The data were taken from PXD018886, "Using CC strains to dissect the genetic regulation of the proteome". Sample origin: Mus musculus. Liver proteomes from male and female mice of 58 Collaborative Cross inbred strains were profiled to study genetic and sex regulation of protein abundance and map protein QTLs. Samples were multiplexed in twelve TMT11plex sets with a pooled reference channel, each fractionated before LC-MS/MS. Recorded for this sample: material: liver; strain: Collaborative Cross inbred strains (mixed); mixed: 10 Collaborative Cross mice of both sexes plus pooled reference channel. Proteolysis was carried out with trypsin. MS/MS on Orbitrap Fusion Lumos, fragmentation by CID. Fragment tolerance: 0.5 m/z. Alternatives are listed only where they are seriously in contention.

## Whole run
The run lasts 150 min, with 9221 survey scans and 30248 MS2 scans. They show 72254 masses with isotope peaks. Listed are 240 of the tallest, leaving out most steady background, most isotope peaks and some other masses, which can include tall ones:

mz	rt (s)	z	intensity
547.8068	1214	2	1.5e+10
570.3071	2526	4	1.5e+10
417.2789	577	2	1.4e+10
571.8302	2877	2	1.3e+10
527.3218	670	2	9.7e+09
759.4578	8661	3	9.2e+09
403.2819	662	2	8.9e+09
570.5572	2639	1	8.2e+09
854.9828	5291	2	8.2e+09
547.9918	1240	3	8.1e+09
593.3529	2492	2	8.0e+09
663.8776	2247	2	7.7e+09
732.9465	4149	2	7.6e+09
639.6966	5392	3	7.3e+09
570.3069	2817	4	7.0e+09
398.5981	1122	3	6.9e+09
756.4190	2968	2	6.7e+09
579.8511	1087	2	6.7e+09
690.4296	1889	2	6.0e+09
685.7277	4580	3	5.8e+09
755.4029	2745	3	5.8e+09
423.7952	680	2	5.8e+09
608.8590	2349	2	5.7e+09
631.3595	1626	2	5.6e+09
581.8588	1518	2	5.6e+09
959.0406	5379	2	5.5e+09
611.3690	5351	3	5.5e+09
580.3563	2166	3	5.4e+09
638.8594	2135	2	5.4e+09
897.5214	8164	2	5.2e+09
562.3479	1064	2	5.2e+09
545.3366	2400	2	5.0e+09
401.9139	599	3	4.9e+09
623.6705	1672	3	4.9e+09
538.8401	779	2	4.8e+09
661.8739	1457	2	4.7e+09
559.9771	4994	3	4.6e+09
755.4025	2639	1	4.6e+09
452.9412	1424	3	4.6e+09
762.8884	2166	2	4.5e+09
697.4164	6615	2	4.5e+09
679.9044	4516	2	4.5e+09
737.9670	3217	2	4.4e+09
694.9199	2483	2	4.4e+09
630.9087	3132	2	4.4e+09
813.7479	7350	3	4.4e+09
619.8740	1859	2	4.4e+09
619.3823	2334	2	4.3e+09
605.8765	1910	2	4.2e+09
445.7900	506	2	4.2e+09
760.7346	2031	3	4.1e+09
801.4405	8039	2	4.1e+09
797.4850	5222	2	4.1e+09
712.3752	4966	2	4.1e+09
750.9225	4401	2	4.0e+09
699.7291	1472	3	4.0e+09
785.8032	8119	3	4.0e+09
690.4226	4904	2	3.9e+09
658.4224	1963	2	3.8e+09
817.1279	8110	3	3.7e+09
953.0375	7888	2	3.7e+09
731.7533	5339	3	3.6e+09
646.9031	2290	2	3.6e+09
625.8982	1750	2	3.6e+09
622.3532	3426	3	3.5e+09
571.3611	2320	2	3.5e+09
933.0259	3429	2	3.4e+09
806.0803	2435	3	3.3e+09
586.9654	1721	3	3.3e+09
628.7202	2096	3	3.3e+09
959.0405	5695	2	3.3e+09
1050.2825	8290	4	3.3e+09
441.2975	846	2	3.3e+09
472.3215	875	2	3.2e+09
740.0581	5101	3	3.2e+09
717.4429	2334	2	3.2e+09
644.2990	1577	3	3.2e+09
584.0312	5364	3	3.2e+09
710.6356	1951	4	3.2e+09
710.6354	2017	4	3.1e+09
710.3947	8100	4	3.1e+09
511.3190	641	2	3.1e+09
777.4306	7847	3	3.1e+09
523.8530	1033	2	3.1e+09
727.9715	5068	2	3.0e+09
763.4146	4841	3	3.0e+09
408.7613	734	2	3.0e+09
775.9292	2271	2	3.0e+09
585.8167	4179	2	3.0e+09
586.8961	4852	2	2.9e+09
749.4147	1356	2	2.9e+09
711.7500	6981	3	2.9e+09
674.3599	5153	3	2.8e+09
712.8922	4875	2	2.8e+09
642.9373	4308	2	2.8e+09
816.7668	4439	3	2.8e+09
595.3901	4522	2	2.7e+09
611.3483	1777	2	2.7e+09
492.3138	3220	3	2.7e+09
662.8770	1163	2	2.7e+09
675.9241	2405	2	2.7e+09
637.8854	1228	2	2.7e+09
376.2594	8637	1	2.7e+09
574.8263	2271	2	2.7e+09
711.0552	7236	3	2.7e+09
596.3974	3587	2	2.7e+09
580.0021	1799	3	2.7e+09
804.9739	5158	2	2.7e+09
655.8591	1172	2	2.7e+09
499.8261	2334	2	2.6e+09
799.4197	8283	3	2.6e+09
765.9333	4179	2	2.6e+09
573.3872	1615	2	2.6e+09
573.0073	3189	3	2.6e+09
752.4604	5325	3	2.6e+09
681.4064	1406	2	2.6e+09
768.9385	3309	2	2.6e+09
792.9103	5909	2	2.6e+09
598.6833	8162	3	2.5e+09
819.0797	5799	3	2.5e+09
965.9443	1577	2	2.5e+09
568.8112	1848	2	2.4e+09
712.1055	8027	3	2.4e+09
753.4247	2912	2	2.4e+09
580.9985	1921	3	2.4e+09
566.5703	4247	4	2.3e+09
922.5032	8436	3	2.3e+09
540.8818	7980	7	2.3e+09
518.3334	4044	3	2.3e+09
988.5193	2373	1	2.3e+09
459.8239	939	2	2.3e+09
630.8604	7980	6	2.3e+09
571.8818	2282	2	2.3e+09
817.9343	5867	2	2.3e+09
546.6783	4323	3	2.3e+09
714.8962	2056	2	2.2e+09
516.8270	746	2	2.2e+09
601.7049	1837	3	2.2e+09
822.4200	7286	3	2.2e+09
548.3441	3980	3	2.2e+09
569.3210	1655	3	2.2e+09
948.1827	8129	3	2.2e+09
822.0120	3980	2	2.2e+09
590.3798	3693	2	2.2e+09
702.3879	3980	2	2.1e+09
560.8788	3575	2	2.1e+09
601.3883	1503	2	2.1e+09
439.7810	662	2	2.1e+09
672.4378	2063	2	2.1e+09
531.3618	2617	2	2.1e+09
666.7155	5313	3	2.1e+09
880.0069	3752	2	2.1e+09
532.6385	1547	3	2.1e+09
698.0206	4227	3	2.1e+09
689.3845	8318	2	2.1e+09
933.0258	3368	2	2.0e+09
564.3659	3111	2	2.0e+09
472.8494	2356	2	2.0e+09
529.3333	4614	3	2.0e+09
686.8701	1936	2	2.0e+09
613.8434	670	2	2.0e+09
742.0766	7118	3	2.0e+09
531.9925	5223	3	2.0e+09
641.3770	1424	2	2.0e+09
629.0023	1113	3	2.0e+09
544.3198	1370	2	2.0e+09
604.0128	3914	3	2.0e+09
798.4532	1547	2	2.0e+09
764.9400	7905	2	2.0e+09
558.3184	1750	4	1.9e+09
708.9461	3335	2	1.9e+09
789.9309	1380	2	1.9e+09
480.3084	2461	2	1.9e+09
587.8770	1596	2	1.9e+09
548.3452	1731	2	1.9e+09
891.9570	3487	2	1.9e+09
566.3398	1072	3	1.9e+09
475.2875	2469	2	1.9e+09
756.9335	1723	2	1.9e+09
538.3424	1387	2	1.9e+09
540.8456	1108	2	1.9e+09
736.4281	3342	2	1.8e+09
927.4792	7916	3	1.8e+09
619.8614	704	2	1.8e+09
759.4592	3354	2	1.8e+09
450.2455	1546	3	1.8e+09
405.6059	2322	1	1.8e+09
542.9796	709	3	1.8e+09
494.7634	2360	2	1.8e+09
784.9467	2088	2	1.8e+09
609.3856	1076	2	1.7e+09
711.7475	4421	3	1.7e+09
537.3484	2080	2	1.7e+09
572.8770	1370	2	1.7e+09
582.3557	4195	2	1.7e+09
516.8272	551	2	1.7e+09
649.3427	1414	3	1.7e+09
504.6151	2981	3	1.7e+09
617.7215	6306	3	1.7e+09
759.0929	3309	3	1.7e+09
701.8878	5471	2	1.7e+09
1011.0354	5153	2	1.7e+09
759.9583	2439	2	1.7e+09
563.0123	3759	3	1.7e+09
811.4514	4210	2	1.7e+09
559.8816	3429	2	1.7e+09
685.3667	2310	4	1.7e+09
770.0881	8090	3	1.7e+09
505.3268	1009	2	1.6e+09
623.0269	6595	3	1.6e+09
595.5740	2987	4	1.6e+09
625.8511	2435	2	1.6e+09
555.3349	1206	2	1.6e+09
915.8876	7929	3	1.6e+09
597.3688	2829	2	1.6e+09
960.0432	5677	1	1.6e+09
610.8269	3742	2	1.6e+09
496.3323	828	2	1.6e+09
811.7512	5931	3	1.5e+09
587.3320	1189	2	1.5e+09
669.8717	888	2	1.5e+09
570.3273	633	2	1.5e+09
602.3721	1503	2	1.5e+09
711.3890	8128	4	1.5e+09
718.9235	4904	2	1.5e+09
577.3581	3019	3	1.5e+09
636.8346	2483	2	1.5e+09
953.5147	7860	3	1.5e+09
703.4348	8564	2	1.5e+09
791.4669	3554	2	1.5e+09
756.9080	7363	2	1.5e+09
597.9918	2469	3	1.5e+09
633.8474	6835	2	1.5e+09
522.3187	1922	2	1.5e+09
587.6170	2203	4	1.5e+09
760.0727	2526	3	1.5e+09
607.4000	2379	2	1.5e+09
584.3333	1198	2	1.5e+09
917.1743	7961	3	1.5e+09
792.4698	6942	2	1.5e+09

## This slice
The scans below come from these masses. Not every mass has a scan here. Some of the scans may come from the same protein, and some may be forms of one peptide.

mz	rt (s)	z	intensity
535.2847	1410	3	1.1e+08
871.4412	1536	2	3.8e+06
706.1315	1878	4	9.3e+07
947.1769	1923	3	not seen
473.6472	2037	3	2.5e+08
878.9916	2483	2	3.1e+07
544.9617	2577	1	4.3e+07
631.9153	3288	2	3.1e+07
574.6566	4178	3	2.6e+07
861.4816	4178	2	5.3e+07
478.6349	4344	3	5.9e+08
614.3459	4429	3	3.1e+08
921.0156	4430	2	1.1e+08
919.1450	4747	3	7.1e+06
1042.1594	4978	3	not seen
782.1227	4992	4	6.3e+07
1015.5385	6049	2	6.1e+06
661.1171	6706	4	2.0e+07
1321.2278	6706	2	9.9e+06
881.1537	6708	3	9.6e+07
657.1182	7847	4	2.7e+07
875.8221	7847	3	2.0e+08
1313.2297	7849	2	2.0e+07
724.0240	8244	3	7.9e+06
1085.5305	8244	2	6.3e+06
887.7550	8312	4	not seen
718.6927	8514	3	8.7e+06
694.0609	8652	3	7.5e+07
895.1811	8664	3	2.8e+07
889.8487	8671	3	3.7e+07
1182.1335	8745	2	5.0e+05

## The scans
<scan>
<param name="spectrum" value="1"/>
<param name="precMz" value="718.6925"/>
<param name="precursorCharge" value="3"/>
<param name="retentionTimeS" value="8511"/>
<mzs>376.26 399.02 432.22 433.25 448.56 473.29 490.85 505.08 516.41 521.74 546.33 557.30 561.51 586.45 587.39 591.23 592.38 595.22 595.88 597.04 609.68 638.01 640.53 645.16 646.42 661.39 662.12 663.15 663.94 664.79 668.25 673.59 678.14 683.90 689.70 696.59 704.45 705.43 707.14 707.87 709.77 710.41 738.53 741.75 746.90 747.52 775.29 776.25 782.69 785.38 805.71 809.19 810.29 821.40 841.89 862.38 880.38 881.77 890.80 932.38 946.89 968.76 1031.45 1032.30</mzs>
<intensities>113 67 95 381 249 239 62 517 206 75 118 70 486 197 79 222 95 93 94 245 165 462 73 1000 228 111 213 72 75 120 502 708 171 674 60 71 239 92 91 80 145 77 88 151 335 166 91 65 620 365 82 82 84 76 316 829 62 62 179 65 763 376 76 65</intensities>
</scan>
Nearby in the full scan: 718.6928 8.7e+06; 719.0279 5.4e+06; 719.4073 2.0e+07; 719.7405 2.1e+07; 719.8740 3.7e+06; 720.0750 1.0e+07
Proposed peptide: (tmt)-DMDLIDVNEAFAPQFLS (probable)
From: 3-ketoacyl-CoA thiolase, mitochondrial (Acaa2, Q8BWT1)
Peak assignments: 591.23 [y5 or b3]; 638.01 [b9(2+)]; 662.12 [y6]; 663.15 [y6 13C]; 673.59 [b10(2+)]; 704.45 [b4]; 705.43 [b4 13C]; 746.90 [b11(2+)]; 782.69 [b12(2+)]; 809.19 [y7]; 880.38 [y8]; 932.38 [b6]; 968.76 [b15(2+)]; 1031.45 [b7]

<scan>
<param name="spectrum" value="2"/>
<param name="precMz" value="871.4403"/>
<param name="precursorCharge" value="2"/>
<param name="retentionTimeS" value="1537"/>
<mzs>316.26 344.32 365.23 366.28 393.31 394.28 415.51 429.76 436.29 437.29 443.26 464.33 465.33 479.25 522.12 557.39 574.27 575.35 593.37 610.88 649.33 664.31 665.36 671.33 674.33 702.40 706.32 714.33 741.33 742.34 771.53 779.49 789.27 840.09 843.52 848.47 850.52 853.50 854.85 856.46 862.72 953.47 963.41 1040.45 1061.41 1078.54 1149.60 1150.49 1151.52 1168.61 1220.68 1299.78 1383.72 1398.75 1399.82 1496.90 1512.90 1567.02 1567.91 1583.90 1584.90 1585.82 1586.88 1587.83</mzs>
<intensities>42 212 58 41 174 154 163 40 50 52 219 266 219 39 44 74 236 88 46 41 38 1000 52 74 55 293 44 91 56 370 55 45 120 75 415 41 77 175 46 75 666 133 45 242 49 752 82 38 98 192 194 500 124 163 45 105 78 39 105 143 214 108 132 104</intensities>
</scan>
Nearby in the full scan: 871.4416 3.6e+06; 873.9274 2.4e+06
Proposed peptide: (tmt)-NVMQSSSDAAYLAR (confident)
From: 3-ketoacyl-CoA thiolase, mitochondrial (Acaa2, Q8BWT1)
Peak assignments: 316.26 [a1]; 344.32 [b1]; 415.51 [a2]; 443.26 [b2]; 557.39 [b3-NH3]; 574.27 [b3]; 593.37 [y5]; 664.31 [y6]; 665.36 [y6 13C]; 674.33 [a4]; 702.40 [b4]; 771.53 [b5-H2O]; 779.49 [y7]; 789.27 [b5]; 862.72 [precursor-H2O(2+)]; 953.47 [y9]; 963.41 [b7]; 1040.45 [y10]; 1061.41 [b8-NH3]; 1078.54 [b8]; 1149.60 [b9]; 1151.52 [y11-NH3]; 1168.61 [y11]; 1220.68 [b10]; 1299.78 [y12]; 1383.72 [b11]; 1398.75 [y13]; 1399.82 [y13 13C]; 1496.90 [b12]; 1567.91 [b13]

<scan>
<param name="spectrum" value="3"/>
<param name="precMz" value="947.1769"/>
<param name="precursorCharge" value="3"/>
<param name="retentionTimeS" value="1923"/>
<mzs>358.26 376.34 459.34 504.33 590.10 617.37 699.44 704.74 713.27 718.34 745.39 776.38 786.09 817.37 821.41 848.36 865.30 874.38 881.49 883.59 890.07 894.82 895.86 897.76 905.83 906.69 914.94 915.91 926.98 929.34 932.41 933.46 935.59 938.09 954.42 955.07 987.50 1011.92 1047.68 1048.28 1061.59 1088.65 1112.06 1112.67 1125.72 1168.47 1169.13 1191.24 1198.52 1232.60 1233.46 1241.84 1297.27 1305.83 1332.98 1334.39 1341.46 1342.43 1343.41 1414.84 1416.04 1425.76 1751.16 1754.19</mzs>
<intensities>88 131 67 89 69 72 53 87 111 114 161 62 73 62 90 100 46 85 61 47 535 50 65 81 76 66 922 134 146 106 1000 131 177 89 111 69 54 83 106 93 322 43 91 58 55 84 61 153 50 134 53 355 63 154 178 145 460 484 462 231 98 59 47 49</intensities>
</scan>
Proposed peptide: (tmt)-QTMQVDEHARPQTTLEQLQK(tmt) (confident)
From: 3-ketoacyl-CoA thiolase, mitochondrial (Acaa2, Q8BWT1)
Peak assignments: 358.26 [b1]; 376.34 [y1]; 459.34 [b2]; 504.33 [y2]; 617.37 [y3]; 704.74 [b10-H2O(2+) or b10-NH3(2+)]; 713.27 [b10(2+)]; 718.34 [b4]; 745.39 [y4]; 786.09 [y11(2+)]; 817.37 [b5]; 821.41 [y12(2+)]; 874.38 [y5]; 890.07 [y13(2+)]; 926.98 [b14(2+)]; 932.41 [b6]; 933.46 [b6 13C]; 954.42 [y14(2+)]; 987.50 [y6]; 1011.92 [y15(2+)]; 1048.28 [b16(2+)]; 1061.59 [b7 or y16(2+)]; 1088.65 [y7]; 1112.06 [b17(2+)]; 1125.72 [y17(2+)]; 1168.47 [b18(2+)]; 1191.24 [y18(2+)]; 1198.52 [b8]; 1232.60 [b19(2+) or y19-H2O(2+)]; 1241.84 [y19(2+)]; 1414.84 [y10]; 1416.04 [y10 13C]; 1425.76 [b10]

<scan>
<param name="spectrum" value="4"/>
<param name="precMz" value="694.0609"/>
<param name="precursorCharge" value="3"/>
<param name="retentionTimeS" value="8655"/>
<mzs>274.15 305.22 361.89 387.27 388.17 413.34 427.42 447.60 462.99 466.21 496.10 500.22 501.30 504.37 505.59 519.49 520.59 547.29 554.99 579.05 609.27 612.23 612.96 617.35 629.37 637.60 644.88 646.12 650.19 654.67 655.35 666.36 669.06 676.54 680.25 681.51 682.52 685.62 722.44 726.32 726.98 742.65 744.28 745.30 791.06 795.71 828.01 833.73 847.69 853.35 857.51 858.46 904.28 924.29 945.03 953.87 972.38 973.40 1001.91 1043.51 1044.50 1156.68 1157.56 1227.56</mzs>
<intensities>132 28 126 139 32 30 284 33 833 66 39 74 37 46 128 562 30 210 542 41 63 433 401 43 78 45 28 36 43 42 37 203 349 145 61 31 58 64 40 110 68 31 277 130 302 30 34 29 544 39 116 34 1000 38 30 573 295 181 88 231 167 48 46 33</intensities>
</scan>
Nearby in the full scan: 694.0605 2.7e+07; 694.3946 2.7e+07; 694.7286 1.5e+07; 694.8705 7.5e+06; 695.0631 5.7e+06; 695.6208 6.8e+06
Proposed peptide: (tmt)-EHLLMALADLDELLVR (confident)
From: Basement membrane-specific heparan sulfate proteoglycan core protein (Hspg2, Q05793)
Peak assignments: 274.15 [y2]; 305.22 [b3(2+)]; 361.89 [b4(2+)]; 387.27 [y3]; 388.17 [y3 13C]; 427.42 [b5(2+)]; 462.99 [b6(2+)]; 496.10 [b2]; 500.22 [y4]; 519.49 [b7(2+)]; 554.99 [b8(2+)]; 609.27 [b3]; 612.23 [b9(2+)]; 629.37 [y5]; 669.06 [b10(2+)]; 722.44 [b4]; 726.32 [b11(2+)]; 744.28 [y6]; 745.30 [y6 13C]; 791.06 [b12(2+)]; 847.69 [b13(2+)]; 853.35 [b5]; 857.51 [y7]; 858.46 [y7 13C]; 904.28 [b14(2+)]; 953.87 [b15(2+)]; 972.38 [y8]; 973.40 [y8 13C]; 1043.51 [y9]; 1044.50 [y9 13C]; 1156.68 [y10]; 1227.56 [y11]

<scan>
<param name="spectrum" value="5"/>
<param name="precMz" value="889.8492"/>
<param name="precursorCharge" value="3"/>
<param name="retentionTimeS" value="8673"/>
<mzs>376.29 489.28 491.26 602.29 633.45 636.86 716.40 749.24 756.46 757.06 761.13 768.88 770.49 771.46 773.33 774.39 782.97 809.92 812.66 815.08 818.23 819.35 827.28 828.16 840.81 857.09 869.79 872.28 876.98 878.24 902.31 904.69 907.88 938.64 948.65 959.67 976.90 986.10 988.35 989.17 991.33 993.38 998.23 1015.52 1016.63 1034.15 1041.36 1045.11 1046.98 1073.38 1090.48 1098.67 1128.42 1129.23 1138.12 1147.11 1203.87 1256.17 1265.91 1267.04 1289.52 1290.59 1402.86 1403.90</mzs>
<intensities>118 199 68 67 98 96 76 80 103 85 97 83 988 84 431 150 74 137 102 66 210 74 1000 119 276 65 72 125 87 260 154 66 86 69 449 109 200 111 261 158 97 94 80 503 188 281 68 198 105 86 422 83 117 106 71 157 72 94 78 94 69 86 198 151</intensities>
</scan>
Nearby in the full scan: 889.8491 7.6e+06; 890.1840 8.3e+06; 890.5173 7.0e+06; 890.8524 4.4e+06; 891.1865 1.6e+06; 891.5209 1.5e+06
Proposed peptide: (tmt)-ESIQMAVGPFLHILEGNLLK(tmt) (confident)
From: Lysophosphatidic acid phosphatase type 6 (Acp6, Q8BP40)
Peak assignments: 376.29 [y1]; 489.28 [y2]; 602.29 [y3]; 633.45 [y9(2+)]; 716.40 [y4]; 770.49 [b12(2+) or y19(3+)]; 773.33 [y5]; 774.39 [y5 13C]; 818.23 [b5]; 819.35 [b5 13C]; 827.28 [b13(2+)]; 840.81 [y13(2+)]; 872.28 [b6-NH3]; 902.31 [y6]; 976.90 [b16(2+)]; 988.35 [b7]; 989.17 [b7 13C]; 991.33 [y16(2+)]; 1015.52 [y7]; 1016.63 [y7 13C]; 1090.48 [b18(2+)]; 1128.42 [y8]; 1129.23 [y8 13C]; 1289.52 [b10]

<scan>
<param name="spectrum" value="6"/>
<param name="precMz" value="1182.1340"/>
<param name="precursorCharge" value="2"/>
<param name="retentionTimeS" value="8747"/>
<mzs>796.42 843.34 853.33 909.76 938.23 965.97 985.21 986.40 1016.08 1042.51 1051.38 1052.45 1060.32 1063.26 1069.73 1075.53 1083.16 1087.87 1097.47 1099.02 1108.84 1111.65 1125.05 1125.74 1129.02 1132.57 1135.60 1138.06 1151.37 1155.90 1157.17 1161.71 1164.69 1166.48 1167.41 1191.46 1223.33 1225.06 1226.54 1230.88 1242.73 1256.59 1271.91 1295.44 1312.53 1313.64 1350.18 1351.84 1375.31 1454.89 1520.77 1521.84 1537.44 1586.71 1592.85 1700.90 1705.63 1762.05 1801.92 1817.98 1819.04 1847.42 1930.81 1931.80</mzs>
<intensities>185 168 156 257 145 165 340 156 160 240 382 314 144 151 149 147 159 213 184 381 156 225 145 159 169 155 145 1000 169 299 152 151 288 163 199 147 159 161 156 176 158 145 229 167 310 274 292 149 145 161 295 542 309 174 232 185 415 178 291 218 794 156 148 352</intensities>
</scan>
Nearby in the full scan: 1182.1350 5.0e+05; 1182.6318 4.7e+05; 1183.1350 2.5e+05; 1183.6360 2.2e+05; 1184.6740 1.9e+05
Proposed peptide: (tmt)-YAVGSAC(cam)IGGGQGIALIIQNTA (probable)
From: 3-ketoacyl-CoA thiolase, mitochondrial (Acaa2, Q8BWT1)
Peak assignments: 843.34 [y8]; 938.23 [b7]; 1051.38 [b8]; 1052.45 [b8 13C]; 1312.53 [y14]; 1313.64 [y14 13C]; 1520.77 [b14]; 1817.98 [b17]; 1930.81 [b18]

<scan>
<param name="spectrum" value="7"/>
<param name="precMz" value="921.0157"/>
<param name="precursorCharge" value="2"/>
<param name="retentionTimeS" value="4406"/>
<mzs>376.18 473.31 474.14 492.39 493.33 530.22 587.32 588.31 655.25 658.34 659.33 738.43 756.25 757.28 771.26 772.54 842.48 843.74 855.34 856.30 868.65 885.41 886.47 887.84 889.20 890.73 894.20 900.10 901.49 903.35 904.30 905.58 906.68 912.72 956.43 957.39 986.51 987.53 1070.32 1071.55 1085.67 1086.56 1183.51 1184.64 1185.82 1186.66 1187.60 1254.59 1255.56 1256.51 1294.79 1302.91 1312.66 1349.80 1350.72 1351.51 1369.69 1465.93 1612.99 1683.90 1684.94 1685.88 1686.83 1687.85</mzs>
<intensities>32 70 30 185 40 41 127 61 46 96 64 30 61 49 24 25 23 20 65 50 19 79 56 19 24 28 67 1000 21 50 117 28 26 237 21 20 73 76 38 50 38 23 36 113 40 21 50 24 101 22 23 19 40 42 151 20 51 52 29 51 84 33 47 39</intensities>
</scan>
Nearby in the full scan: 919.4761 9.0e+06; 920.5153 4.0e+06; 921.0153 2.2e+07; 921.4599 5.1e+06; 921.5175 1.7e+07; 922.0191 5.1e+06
Proposed peptide: (tmt)-FDYTVTNLAGGPK(tmt) (confident)
From: Lysophosphatidic acid phosphatase type 6 (Acp6, Q8BP40)
Peak assignments: 376.18 [y1]; 473.31 [y2]; 492.39 [b2]; 493.33 [b2 13C]; 530.22 [y3]; 587.32 [y4]; 588.31 [y4 13C]; 655.25 [b3]; 658.34 [y5]; 738.43 [b4-H2O]; 756.25 [b4]; 855.34 [b5]; 885.41 [y7]; 886.47 [y7 13C]; 912.72 [precursor-NH3(2+)]; 956.43 [b6]; 986.51 [y8]; 1085.67 [y9]; 1086.56 [y9 13C]; 1183.51 [b8]; 1254.59 [b9]; 1349.80 [y11]; 1350.72 [b11-H2O]

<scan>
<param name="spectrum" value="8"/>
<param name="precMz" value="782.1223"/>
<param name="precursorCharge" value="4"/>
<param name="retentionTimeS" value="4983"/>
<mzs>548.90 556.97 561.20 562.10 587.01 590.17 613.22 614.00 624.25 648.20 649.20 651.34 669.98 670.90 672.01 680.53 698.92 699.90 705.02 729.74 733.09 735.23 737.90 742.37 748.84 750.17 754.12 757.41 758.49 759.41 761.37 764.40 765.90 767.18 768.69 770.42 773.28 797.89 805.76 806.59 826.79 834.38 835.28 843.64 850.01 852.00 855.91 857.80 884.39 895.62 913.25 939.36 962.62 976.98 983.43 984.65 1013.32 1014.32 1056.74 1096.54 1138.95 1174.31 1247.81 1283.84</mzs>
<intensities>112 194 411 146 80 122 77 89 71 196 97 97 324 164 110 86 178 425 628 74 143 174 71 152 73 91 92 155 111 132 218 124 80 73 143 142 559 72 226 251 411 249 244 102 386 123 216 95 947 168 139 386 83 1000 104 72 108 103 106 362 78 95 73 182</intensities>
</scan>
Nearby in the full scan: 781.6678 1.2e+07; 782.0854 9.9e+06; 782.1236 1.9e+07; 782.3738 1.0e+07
Proposed peptide: (tmt)-RLDLTYSFLGSQGVGQC(cam)YDSSPC(cam)ER with an M+1 precursor (probable)
From: Basement membrane-specific heparan sulfate proteoglycan core protein (Hspg2, Q05793)
Peak assignments: 561.20 [y4]; 562.10 [y4 13C]; 587.01 [y9(2+)]; 613.22 [b8(2+)]; 648.20 [y5]; 649.20 [y5 13C]; 651.34 [y10(2+)]; 669.98 [b9(2+)]; 729.74 [y12(2+)]; 735.23 [y6]; 748.84 [y13-H2O(2+)]; 805.76 [b12(2+)]; 834.38 [b13(2+)]; 850.01 [y7]; 884.39 [b14(2+)]; 976.98 [b16(2+)]; 1013.32 [y8]; 1056.74 [b17(2+)]

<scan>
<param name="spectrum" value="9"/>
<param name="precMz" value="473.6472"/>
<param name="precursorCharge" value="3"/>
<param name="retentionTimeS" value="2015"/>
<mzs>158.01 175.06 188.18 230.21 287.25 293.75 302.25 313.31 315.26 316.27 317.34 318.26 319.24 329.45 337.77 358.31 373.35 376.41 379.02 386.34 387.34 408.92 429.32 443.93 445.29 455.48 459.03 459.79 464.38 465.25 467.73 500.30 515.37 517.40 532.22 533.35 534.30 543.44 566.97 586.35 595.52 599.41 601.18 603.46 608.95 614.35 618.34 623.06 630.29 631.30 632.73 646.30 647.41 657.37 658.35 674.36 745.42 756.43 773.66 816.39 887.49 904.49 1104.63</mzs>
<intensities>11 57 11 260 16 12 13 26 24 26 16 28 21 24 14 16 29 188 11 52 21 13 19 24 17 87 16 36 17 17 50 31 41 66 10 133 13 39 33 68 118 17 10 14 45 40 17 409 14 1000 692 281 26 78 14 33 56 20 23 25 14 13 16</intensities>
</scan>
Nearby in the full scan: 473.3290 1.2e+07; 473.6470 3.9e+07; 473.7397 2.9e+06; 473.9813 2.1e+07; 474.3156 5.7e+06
Proposed peptide: (tmt)-GVFIVAAK(tmt)R (confident)
From: 3-ketoacyl-CoA thiolase, mitochondrial (Acaa2, Q8BWT1)
Peak assignments: 175.06 [y1]; 373.35 [b5(2+)]; 386.34 [b2]; 443.93 [y6(2+)]; 467.73 [precursor-H2O(3+)]; 517.40 [y7(2+)]; 533.35 [b3]; 534.30 [b3 13C]; 566.97 [y8(2+)]; 586.35 [y3-NH3]; 623.06 [b8(2+)]; 646.30 [b4]; 647.41 [b4 13C]; 657.37 [y4-NH3]; 658.35 [y4-NH3 13C]; 674.36 [y4]; 745.42 [b5]; 816.39 [b6]; 887.49 [b7]

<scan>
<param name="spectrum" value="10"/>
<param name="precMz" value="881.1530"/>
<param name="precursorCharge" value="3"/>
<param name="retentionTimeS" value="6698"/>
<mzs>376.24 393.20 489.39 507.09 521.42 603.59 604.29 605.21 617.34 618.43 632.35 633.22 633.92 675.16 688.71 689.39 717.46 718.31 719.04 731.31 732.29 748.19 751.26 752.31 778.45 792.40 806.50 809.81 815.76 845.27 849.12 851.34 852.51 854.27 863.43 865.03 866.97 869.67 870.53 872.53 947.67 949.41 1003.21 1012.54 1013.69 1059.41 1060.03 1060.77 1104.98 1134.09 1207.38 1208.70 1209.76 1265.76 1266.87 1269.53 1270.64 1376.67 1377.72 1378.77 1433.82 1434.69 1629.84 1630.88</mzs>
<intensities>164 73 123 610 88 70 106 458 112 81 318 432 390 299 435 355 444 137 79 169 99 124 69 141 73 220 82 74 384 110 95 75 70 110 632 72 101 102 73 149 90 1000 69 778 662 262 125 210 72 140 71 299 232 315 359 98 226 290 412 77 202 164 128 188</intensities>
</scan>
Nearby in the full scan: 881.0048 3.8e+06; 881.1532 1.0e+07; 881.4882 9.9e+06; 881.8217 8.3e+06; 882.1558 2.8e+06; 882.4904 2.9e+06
Proposed peptide: (tmt)-VSGC(cam)DPTIM(ox)GIGPVPAINGALK(tmt) (confident)
From: 3-ketoacyl-CoA thiolase, mitochondrial (Acaa2, Q8BWT1)
Peak assignments: 376.24 [y1]; 489.39 [y2]; 507.09 [y8(2+)]; 617.34 [y4]; 632.35 [b10(2+)]; 633.22 [b4]; 688.71 [b11(2+)]; 717.46 [b12(2+)]; 731.31 [y5 or b5-NH3]; 748.19 [b5]; 792.40 [y14(2+)]; 806.50 [b14-H2O(2+)]; 815.76 [b14(2+)]; 845.27 [b6]; 947.67 [y17(2+)]; 1012.54 [y8]; 1059.41 [b8]; 1134.09 [b21(2+)]; 1208.70 [y10]; 1209.76 [y10 13C]; 1265.76 [y11]; 1376.67 [b11]; 1629.84 [b14]

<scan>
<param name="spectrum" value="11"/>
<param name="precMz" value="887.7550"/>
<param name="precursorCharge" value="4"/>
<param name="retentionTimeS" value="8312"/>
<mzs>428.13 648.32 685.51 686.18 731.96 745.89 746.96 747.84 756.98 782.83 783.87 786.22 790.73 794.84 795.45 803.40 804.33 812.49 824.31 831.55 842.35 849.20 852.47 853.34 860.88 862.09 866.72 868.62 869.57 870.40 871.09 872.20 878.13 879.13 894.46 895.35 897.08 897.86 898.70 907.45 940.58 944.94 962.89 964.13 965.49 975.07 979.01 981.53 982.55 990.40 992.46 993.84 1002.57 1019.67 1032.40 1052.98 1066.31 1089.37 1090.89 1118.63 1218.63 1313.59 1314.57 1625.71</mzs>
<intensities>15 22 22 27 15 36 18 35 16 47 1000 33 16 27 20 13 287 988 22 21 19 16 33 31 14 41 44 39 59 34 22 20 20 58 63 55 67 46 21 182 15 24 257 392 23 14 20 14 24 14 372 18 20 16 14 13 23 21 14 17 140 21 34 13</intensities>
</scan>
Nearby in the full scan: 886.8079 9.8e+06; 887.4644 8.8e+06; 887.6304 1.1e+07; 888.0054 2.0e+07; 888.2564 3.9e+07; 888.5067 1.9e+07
Proposed peptide: (tmt)-VVGYFVSGC(cam)DPTIMGIGPVPAINGALK(tmt)K(tmt) (probable)
From: 3-ketoacyl-CoA thiolase, mitochondrial (Acaa2, Q8BWT1)
Peak assignments: 648.32 [b4]; 685.51 [y9(2+)]; 745.89 [y18(3+)]; 783.87 [y11(2+)]; 812.49 [y12(2+)]; 868.62 [y13(2+)]; 869.57 [b14-H2O(2+)]; 894.46 [b6]; 897.08 [y14(2+)]; 907.45 [b15(2+)]; 962.89 [y15(2+)]; 992.46 [b17(2+)]; 1313.59 [b10]

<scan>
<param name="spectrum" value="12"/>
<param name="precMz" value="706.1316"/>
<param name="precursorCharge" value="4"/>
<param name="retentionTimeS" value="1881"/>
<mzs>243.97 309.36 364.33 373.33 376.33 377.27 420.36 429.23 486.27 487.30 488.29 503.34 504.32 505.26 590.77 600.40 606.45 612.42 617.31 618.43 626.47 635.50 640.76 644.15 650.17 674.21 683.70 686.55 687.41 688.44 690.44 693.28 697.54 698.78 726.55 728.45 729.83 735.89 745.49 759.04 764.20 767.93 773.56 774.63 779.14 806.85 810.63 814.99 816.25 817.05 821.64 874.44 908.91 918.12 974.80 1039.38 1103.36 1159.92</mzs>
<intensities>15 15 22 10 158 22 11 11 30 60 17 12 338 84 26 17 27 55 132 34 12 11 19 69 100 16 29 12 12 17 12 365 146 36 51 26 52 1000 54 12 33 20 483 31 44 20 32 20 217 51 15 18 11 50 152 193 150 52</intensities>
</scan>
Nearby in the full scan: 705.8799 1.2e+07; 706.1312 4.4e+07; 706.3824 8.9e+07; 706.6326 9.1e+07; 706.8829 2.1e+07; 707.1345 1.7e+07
Against scan 3, this peptide measures about 18.01 Da lighter. Shared peaks include that scan's y1, y2, y3 and y4. Moved by the same mass, divided by the ion's charge: scan 3's b14(2+) to 918.12, b16(2+) to 1039.38, b17(2+) to 1103.36, b18(2+) to 1159.92.
Proposed peptide: (tmt)-QT(-h2o)MQVDEHARPQTTLEQLQK(tmt) (possible) / (tmt)-QTMQVDEHARPQT(-h2o)TLEQLQK(tmt) (unlikely) / (tmt)-QTMQVDEHARPQTT(-h2o)LEQLQK(tmt) (unlikely) / (tmt)-QTMQVD(-h2o)EHARPQTTLEQLQK(tmt) (unlikely)
From: 3-ketoacyl-CoA thiolase, mitochondrial (Acaa2, Q8BWT1), if the peptide is right
Peak assignments for the first candidate: 376.33 [y1]; 377.27 [y1 13C]; 486.27 [y2-H2O]; 487.30 [y2-NH3]; 488.29 [y2-NH3 13C]; 504.32 [y2]; 505.26 [y2 13C]; 590.77 [b8(2+)]; 617.31 [y3]; 618.43 [y3 13C]; 650.17 [b15(3+)]; 693.28 [b16(3+)]; 728.45 [y4-NH3]; 735.89 [b17(3+)]; 745.49 [y4]; 773.56 [b18(3+)]; 816.25 [b19(3+) or y19-H2O(3+)]; 918.12 [b14(2+)]; 974.80 [b15(2+)]; 1039.38 [b16(2+)]; 1103.36 [b17(2+)]; 1159.92 [b18(2+)]

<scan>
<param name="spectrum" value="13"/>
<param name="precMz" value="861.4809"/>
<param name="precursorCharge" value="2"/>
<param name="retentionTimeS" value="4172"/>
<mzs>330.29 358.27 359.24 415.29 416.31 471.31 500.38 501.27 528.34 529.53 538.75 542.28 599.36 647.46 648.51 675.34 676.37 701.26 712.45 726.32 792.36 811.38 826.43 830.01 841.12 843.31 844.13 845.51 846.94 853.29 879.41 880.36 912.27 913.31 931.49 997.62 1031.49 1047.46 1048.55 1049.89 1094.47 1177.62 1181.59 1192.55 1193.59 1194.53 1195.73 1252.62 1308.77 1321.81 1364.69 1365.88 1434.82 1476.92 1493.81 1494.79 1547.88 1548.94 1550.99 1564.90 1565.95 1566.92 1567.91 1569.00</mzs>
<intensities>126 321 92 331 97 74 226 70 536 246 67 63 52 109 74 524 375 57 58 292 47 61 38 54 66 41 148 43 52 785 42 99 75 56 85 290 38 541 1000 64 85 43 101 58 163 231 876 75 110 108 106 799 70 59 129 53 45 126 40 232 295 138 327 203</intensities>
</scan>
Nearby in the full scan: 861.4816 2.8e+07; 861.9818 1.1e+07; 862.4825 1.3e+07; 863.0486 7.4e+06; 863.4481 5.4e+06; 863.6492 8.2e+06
Proposed peptide: (tmt)-QGIFPASYVQINR (confident)
From: Vinexin (Sorbs3, Q9R1Z8)
Peak assignments: 330.29 [a1]; 358.27 [b1]; 359.24 [b1 13C]; 415.29 [b2]; 416.31 [b2 13C]; 500.38 [a3]; 528.34 [b3]; 529.53 [b3 13C]; 647.46 [a4]; 675.34 [b4]; 792.36 [y6]; 826.43 [b6-NH3]; 843.31 [b6]; 853.29 [precursor-NH3(2+)]; 879.41 [y7]; 1047.46 [y9]; 1177.62 [y10-NH3]; 1192.55 [b9]; 1194.53 [y10]; 1364.69 [y12]; 1547.88 [b12]

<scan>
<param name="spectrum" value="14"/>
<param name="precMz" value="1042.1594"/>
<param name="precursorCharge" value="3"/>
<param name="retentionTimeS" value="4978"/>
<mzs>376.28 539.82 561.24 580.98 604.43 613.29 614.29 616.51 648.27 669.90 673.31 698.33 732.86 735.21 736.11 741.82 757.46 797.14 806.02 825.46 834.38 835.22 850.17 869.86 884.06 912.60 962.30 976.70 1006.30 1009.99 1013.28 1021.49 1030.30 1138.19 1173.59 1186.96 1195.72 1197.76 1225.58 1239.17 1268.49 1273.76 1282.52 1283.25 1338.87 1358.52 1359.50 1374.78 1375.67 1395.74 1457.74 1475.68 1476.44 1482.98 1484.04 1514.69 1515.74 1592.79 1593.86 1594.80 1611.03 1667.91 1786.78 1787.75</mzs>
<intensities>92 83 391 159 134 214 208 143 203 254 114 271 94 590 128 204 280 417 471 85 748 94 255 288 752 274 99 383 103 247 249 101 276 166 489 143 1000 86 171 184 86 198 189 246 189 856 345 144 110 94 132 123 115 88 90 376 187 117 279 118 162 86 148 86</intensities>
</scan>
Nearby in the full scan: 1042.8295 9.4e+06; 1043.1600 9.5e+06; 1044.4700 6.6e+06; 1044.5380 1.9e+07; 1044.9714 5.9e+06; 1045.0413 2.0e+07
Proposed peptide: (tmt)-RLDLTYSFLGSQGVGQC(cam)YDSSPC(cam)ER (confident)
From: Basement membrane-specific heparan sulfate proteoglycan core protein (Hspg2, Q05793)
Peak assignments: 539.82 [b7(2+)]; 561.24 [y4]; 613.29 [b8(2+)]; 648.27 [y5]; 669.90 [b9(2+)]; 698.33 [b10(2+)]; 735.21 [y6]; 736.11 [y6 13C]; 741.82 [b11(2+)]; 797.14 [b12-H2O(2+)]; 806.02 [b12(2+)]; 825.46 [b13-H2O(2+)]; 834.38 [b13(2+)]; 850.17 [y7]; 884.06 [b14(2+)]; 912.60 [b15(2+)]; 976.70 [b16(2+)]; 1013.28 [y8]; 1138.19 [b18(2+)]; 1173.59 [y9]; 1195.72 [b19(2+)]; 1225.58 [b8]; 1239.17 [b20(2+)]; 1273.76 [b21-H2O(2+)]; 1282.52 [b21(2+)]; 1338.87 [b9]; 1358.52 [y11]; 1359.50 [y11 13C]; 1395.74 [b10]; 1457.74 [y12]; 1475.68 [b24(2+)]; 1514.69 [y13]; 1515.74 [y13 13C]; 1592.79 [b12-H2O]; 1611.03 [b12]; 1667.91 [b13]; 1786.78 [y16]; 1787.75 [y16 13C]

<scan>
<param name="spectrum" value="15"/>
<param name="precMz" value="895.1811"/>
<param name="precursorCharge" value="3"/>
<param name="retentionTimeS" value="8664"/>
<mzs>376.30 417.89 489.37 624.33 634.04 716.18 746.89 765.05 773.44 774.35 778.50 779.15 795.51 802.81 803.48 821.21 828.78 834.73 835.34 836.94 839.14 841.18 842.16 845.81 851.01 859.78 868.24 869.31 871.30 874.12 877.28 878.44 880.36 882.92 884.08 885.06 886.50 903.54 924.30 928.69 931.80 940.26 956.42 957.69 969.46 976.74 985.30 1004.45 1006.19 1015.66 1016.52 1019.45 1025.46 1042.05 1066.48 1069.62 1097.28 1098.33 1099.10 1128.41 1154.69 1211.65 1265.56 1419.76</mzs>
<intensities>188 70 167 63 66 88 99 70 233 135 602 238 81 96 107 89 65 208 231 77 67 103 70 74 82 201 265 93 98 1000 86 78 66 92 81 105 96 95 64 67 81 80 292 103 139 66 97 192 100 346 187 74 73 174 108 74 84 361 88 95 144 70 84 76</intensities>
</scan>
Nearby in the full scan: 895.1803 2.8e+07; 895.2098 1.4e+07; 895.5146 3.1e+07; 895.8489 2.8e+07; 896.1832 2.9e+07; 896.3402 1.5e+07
Relative to scan 5, this peptide measures about 16.00 Da heavier. Recurring here: that scan's y1, y2, y5 and y7. Moved by the same mass, divided by the ion's charge: that scan's b7 to 1004.45, b13(2+) to 835.34, b18(2+) to 1098.33.
Proposed peptide: (tmt)-ESIQM(ox)AVGPFLHILEGNLLK(tmt) (probable)
From: Lysophosphatidic acid phosphatase type 6 (Acp6, Q8BP40)
Peak assignments: 376.30 [y1]; 489.37 [y2]; 746.89 [y18(3+)]; 773.44 [y5]; 774.35 [y5 13C]; 778.50 [b12(2+)]; 835.34 [b13(2+)]; 956.42 [b15(2+)]; 1004.45 [b7]; 1015.66 [y7]; 1016.52 [y7 13C]; 1098.33 [b18(2+)]

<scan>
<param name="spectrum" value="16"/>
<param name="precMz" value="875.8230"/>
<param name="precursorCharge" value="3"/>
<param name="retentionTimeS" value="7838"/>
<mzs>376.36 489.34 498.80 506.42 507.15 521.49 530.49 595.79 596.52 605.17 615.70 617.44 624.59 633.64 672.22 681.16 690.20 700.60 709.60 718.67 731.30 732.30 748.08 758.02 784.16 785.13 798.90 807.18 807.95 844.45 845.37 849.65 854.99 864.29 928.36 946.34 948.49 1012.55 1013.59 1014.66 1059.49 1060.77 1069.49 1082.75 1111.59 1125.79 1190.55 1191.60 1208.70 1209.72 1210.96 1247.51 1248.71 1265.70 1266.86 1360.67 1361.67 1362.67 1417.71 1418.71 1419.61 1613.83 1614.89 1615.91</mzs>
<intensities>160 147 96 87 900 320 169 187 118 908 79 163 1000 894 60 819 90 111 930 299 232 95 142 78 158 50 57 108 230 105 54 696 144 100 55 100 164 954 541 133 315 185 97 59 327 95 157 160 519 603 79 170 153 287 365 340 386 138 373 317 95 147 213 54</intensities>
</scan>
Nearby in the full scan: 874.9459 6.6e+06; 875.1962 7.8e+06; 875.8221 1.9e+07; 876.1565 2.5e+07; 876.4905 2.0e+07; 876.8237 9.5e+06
Compared with scan 10, this peptide measures about 15.99 Da lighter. Shared peaks include scan 10's b6, b8, y1, y2, y4, y8, y10 and y11. Shifted by that mass, divided by the ion's charge: that scan's b11 to 1360.67, b11(2+) to 681.16, b12(2+) to 709.60, b14 to 1613.83, b21(2+) to 1125.79.
Proposed peptide: (tmt)-VSGC(cam)DPTIMGIGPVPAINGALK(tmt) (confident)
From: 3-ketoacyl-CoA thiolase, mitochondrial (Acaa2, Q8BWT1)
Peak assignments: 376.36 [y1]; 489.34 [y2]; 595.79 [b9(2+) or y10-H2O(2+)]; 617.44 [y4]; 633.64 [y11(2+)]; 681.16 [b11(2+)]; 690.20 [y12(2+)]; 709.60 [b12(2+)]; 718.67 [y13(2+)]; 731.30 [y5 or b5-NH3]; 758.02 [b13(2+)]; 784.16 [y14(2+)]; 807.18 [b14(2+)]; 844.45 [y6]; 845.37 [b6]; 928.36 [b7-H2O]; 946.34 [b7]; 948.49 [b17(2+)]; 1012.55 [y8]; 1013.59 [y8 13C]; 1059.49 [b8]; 1069.49 [b20(2+)]; 1111.59 [y9]; 1125.79 [b21(2+)]; 1190.55 [b9]; 1191.60 [y10-NH3]; 1208.70 [y10]; 1247.51 [b10]; 1265.70 [y11]; 1360.67 [b11]; 1417.71 [b12]; 1418.71 [b12 13C]; 1613.83 [b14]

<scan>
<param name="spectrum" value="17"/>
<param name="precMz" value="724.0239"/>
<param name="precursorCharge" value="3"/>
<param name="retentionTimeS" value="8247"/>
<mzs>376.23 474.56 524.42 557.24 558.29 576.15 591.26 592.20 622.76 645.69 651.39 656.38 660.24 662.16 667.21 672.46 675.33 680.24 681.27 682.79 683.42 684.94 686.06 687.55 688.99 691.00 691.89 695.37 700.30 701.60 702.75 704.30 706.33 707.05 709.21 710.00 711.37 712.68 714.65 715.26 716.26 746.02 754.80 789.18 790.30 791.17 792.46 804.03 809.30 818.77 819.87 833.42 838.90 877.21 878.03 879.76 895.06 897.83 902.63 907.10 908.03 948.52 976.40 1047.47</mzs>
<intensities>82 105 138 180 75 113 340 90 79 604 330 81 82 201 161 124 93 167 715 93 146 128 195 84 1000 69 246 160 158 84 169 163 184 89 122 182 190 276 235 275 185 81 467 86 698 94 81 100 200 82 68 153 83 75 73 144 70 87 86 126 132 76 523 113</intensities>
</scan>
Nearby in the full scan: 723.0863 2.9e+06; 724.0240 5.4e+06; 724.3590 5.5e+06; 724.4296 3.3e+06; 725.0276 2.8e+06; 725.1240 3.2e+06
Relative to scan 1, the neutral mass is about 15.99 Da heavier. Recurring here: that scan's y6 and y7. Shifted by that mass, divided by the ion's charge: that scan's b6 to 948.52, b7 to 1047.47, b9(2+) to 645.69, b10(2+) to 681.27, b11(2+) to 754.80.
Proposed peptide: (tmt)-DM(ox)DLIDVNEAFAPQFLS (probable)
From: 3-ketoacyl-CoA thiolase, mitochondrial (Acaa2, Q8BWT1)
Peak assignments: 591.26 [y5]; 592.20 [y5 13C]; 645.69 [b9(2+)]; 662.16 [y6]; 681.27 [b10(2+)]; 754.80 [b11(2+)]; 790.30 [b12(2+)]; 809.30 [y7]; 833.42 [b5]; 838.90 [b13(2+)]; 948.52 [b6]; 976.40 [b15(2+)]; 1047.47 [b7]

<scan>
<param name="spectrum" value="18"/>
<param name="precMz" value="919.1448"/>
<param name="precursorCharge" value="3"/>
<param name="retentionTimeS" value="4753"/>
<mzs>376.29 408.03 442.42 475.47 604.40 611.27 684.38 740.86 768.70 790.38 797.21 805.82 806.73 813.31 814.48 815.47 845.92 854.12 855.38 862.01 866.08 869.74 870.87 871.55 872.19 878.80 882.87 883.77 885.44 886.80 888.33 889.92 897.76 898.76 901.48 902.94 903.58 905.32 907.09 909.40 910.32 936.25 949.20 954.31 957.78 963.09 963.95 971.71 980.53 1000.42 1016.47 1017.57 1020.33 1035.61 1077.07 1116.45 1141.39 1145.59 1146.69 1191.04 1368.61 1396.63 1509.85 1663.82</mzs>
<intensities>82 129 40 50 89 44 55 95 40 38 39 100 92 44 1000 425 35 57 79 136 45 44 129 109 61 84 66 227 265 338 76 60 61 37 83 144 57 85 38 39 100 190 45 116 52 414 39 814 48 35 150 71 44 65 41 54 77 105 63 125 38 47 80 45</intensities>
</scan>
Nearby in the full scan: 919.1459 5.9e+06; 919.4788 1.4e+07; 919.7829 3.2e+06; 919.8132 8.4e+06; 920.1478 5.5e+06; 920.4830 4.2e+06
Proposed peptide: WK(tmt)AANEAGYFNEEMAPIEVK(tmt) (confident)
From: 3-ketoacyl-CoA thiolase, mitochondrial (Acaa2, Q8BWT1)
Peak assignments: 376.29 [y1]; 408.03 [y5(2+)]; 475.47 [y2]; 604.40 [y3]; 684.38 [b10(2+)]; 768.70 [y11(2+)]; 805.82 [b12(2+)]; 814.48 [y5]; 815.47 [y5 13C]; 870.87 [b13(2+)]; 878.80 [y13(2+)]; 885.44 [y6]; 901.48 [a6]; 905.32 [y14-H2O(2+) or y14-NH3(2+)]; 936.25 [b14(2+)]; 971.71 [b15(2+)]; 1000.42 [b7]; 1016.47 [y7]; 1017.57 [y7 13C]; 1035.61 [y16(2+)]; 1145.59 [y8]; 1146.69 [y8 13C]; 1191.04 [b19(2+)]

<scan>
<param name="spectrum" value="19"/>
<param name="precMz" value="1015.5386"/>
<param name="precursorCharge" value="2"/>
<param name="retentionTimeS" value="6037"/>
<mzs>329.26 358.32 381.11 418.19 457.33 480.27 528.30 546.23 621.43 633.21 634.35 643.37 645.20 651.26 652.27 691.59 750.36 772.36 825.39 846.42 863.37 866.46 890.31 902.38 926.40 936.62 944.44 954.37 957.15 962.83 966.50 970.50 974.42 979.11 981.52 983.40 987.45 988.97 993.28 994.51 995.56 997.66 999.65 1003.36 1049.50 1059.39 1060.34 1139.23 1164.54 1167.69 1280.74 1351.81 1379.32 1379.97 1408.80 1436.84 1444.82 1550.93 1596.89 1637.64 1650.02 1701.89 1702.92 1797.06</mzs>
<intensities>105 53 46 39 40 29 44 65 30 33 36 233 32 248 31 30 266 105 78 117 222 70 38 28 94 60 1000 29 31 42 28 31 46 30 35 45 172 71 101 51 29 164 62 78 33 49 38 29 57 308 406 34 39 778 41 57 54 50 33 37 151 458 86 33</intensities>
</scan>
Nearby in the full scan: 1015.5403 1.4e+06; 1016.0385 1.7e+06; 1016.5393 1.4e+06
Proposed peptide: (tmt)-VPPETIDSVIVGNVM(ox)QS (confident)
From: 3-ketoacyl-CoA thiolase, mitochondrial (Acaa2, Q8BWT1)
Peak assignments: 329.26 [b1]; 381.11 [y3]; 480.27 [y4]; 633.21 [y6-H2O]; 651.26 [y6]; 750.36 [y7]; 846.42 [y8-NH3]; 863.37 [y8]; 866.46 [b6]; 981.52 [b7]; 1049.50 [y10]; 1164.54 [y11]; 1167.69 [b9]; 1280.74 [b10]; 1351.81 [a11]; 1379.97 [b11]; 1408.80 [a12]; 1436.84 [b12]; 1550.93 [b13]; 1650.02 [b14]; 1701.89 [y16]; 1702.92 [y16 13C]; 1797.06 [b15]

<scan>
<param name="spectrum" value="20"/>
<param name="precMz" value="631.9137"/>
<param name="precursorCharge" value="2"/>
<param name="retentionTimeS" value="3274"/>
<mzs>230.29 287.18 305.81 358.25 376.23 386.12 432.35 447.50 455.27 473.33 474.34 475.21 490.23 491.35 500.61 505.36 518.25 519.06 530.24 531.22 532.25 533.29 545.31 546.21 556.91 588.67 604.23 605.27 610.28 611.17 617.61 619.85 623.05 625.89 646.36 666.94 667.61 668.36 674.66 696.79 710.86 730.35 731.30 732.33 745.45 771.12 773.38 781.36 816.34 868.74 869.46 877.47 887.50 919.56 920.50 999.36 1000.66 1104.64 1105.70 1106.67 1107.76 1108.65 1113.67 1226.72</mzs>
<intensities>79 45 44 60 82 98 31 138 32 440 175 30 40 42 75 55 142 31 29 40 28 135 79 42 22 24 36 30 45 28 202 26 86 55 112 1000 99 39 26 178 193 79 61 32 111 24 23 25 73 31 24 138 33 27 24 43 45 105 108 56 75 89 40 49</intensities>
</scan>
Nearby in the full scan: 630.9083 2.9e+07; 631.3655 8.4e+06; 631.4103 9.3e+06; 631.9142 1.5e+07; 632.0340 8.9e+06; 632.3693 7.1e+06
Against scan 9, this peptide measures about 156.11 Da lighter. Recurring here: scan 9's b2, b3, b4, b5, b6 and b7. Shifted by that mass: scan 9's y4 to 518.25 (y3 here).
Proposed peptide: (tmt)-GVFIVAAK(tmt) (confident)
From: 3-ketoacyl-CoA thiolase, mitochondrial (Acaa2, Q8BWT1)
Peak assignments: 287.18 [b1]; 376.23 [y1]; 386.12 [b2]; 505.36 [a3]; 518.25 [y3]; 519.06 [y3 13C]; 533.29 [b3]; 623.05 [precursor-H2O(2+)]; 646.36 [b4]; 745.45 [b5]; 816.34 [b6]; 869.46 [b7-H2O]; 877.47 [y6]; 887.50 [b7]

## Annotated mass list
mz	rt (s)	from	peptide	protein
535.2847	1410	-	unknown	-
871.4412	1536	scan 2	(tmt)-NVMQSSSDAAYLAR	Acaa2
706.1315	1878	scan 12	(tmt)-QT(-h2o)MQVDEHARPQTTLEQLQK(tmt) (uncertain)	Acaa2, if the peptide is right
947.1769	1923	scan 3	(tmt)-QTMQVDEHARPQTTLEQLQK(tmt)	Acaa2
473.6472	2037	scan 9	(tmt)-GVFIVAAK(tmt)R	Acaa2
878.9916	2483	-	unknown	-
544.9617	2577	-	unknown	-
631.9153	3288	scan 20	(tmt)-GVFIVAAK(tmt)	Acaa2
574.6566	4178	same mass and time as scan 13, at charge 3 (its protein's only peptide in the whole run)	(tmt)-QGIFPASYVQINR	Sorbs3 (rests on one peptide)
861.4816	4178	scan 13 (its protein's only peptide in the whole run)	(tmt)-QGIFPASYVQINR	Sorbs3 (rests on one peptide)
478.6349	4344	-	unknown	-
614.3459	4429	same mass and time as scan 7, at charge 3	(tmt)-FDYTVTNLAGGPK(tmt)	Acp6
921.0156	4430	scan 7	(tmt)-FDYTVTNLAGGPK(tmt)	Acp6
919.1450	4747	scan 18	WK(tmt)AANEAGYFNEEMAPIEVK(tmt)	Acaa2
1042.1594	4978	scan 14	(tmt)-RLDLTYSFLGSQGVGQC(cam)YDSSPC(cam)ER	Hspg2
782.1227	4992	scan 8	(tmt)-RLDLTYSFLGSQGVGQC(cam)YDSSPC(cam)ER with an M+1 precursor	Hspg2
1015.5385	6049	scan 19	(tmt)-VPPETIDSVIVGNVM(ox)QS	Acaa2
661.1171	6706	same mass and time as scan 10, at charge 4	(tmt)-VSGC(cam)DPTIM(ox)GIGPVPAINGALK(tmt)	Acaa2
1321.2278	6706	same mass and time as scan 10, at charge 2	(tmt)-VSGC(cam)DPTIM(ox)GIGPVPAINGALK(tmt)	Acaa2
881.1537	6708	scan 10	(tmt)-VSGC(cam)DPTIM(ox)GIGPVPAINGALK(tmt)	Acaa2
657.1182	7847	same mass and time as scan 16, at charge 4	(tmt)-VSGC(cam)DPTIMGIGPVPAINGALK(tmt)	Acaa2
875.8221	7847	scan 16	(tmt)-VSGC(cam)DPTIMGIGPVPAINGALK(tmt)	Acaa2
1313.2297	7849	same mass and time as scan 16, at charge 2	(tmt)-VSGC(cam)DPTIMGIGPVPAINGALK(tmt)	Acaa2
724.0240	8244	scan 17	(tmt)-DM(ox)DLIDVNEAFAPQFLS	Acaa2
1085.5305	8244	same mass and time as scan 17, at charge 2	(tmt)-DM(ox)DLIDVNEAFAPQFLS	Acaa2
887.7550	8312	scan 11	(tmt)-VVGYFVSGC(cam)DPTIMGIGPVPAINGALK(tmt)K(tmt)	Acaa2
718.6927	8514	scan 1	(tmt)-DMDLIDVNEAFAPQFLS	Acaa2
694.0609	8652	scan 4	(tmt)-EHLLMALADLDELLVR	Hspg2
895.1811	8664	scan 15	(tmt)-ESIQM(ox)AVGPFLHILEGNLLK(tmt)	Acp6
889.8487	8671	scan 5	(tmt)-ESIQMAVGPFLHILEGNLLK(tmt)	Acp6
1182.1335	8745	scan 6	(tmt)-YAVGSAC(cam)IGGGQGIALIIQNTA	Acaa2

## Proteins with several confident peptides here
- Scans 1, 2, 3, 6, 9, 10, 11, 16, 17, 18, 19 and 20: 10 peptides of 3-ketoacyl-CoA thiolase, mitochondrial (Acaa2, Q8BWT1). These scans cover residues 6-14, 46-71, 190-209, 215-234, 279-306, 313-329 and 376-397 of its 397 residues. Scan 12 may belong here too.
- Scans 4, 8 and 14: 2 peptides of Basement membrane-specific heparan sulfate proteoglycan core protein (Hspg2, Q05793). These scans cover residues 1479-1494 and 3403-3427 of its 3707 residues.
- Scans 5, 7 and 15: 2 peptides of Lysophosphatidic acid phosphatase type 6 (Acp6, Q8BP40). These scans cover residues 82-94 and 287-306 of its 418 residues.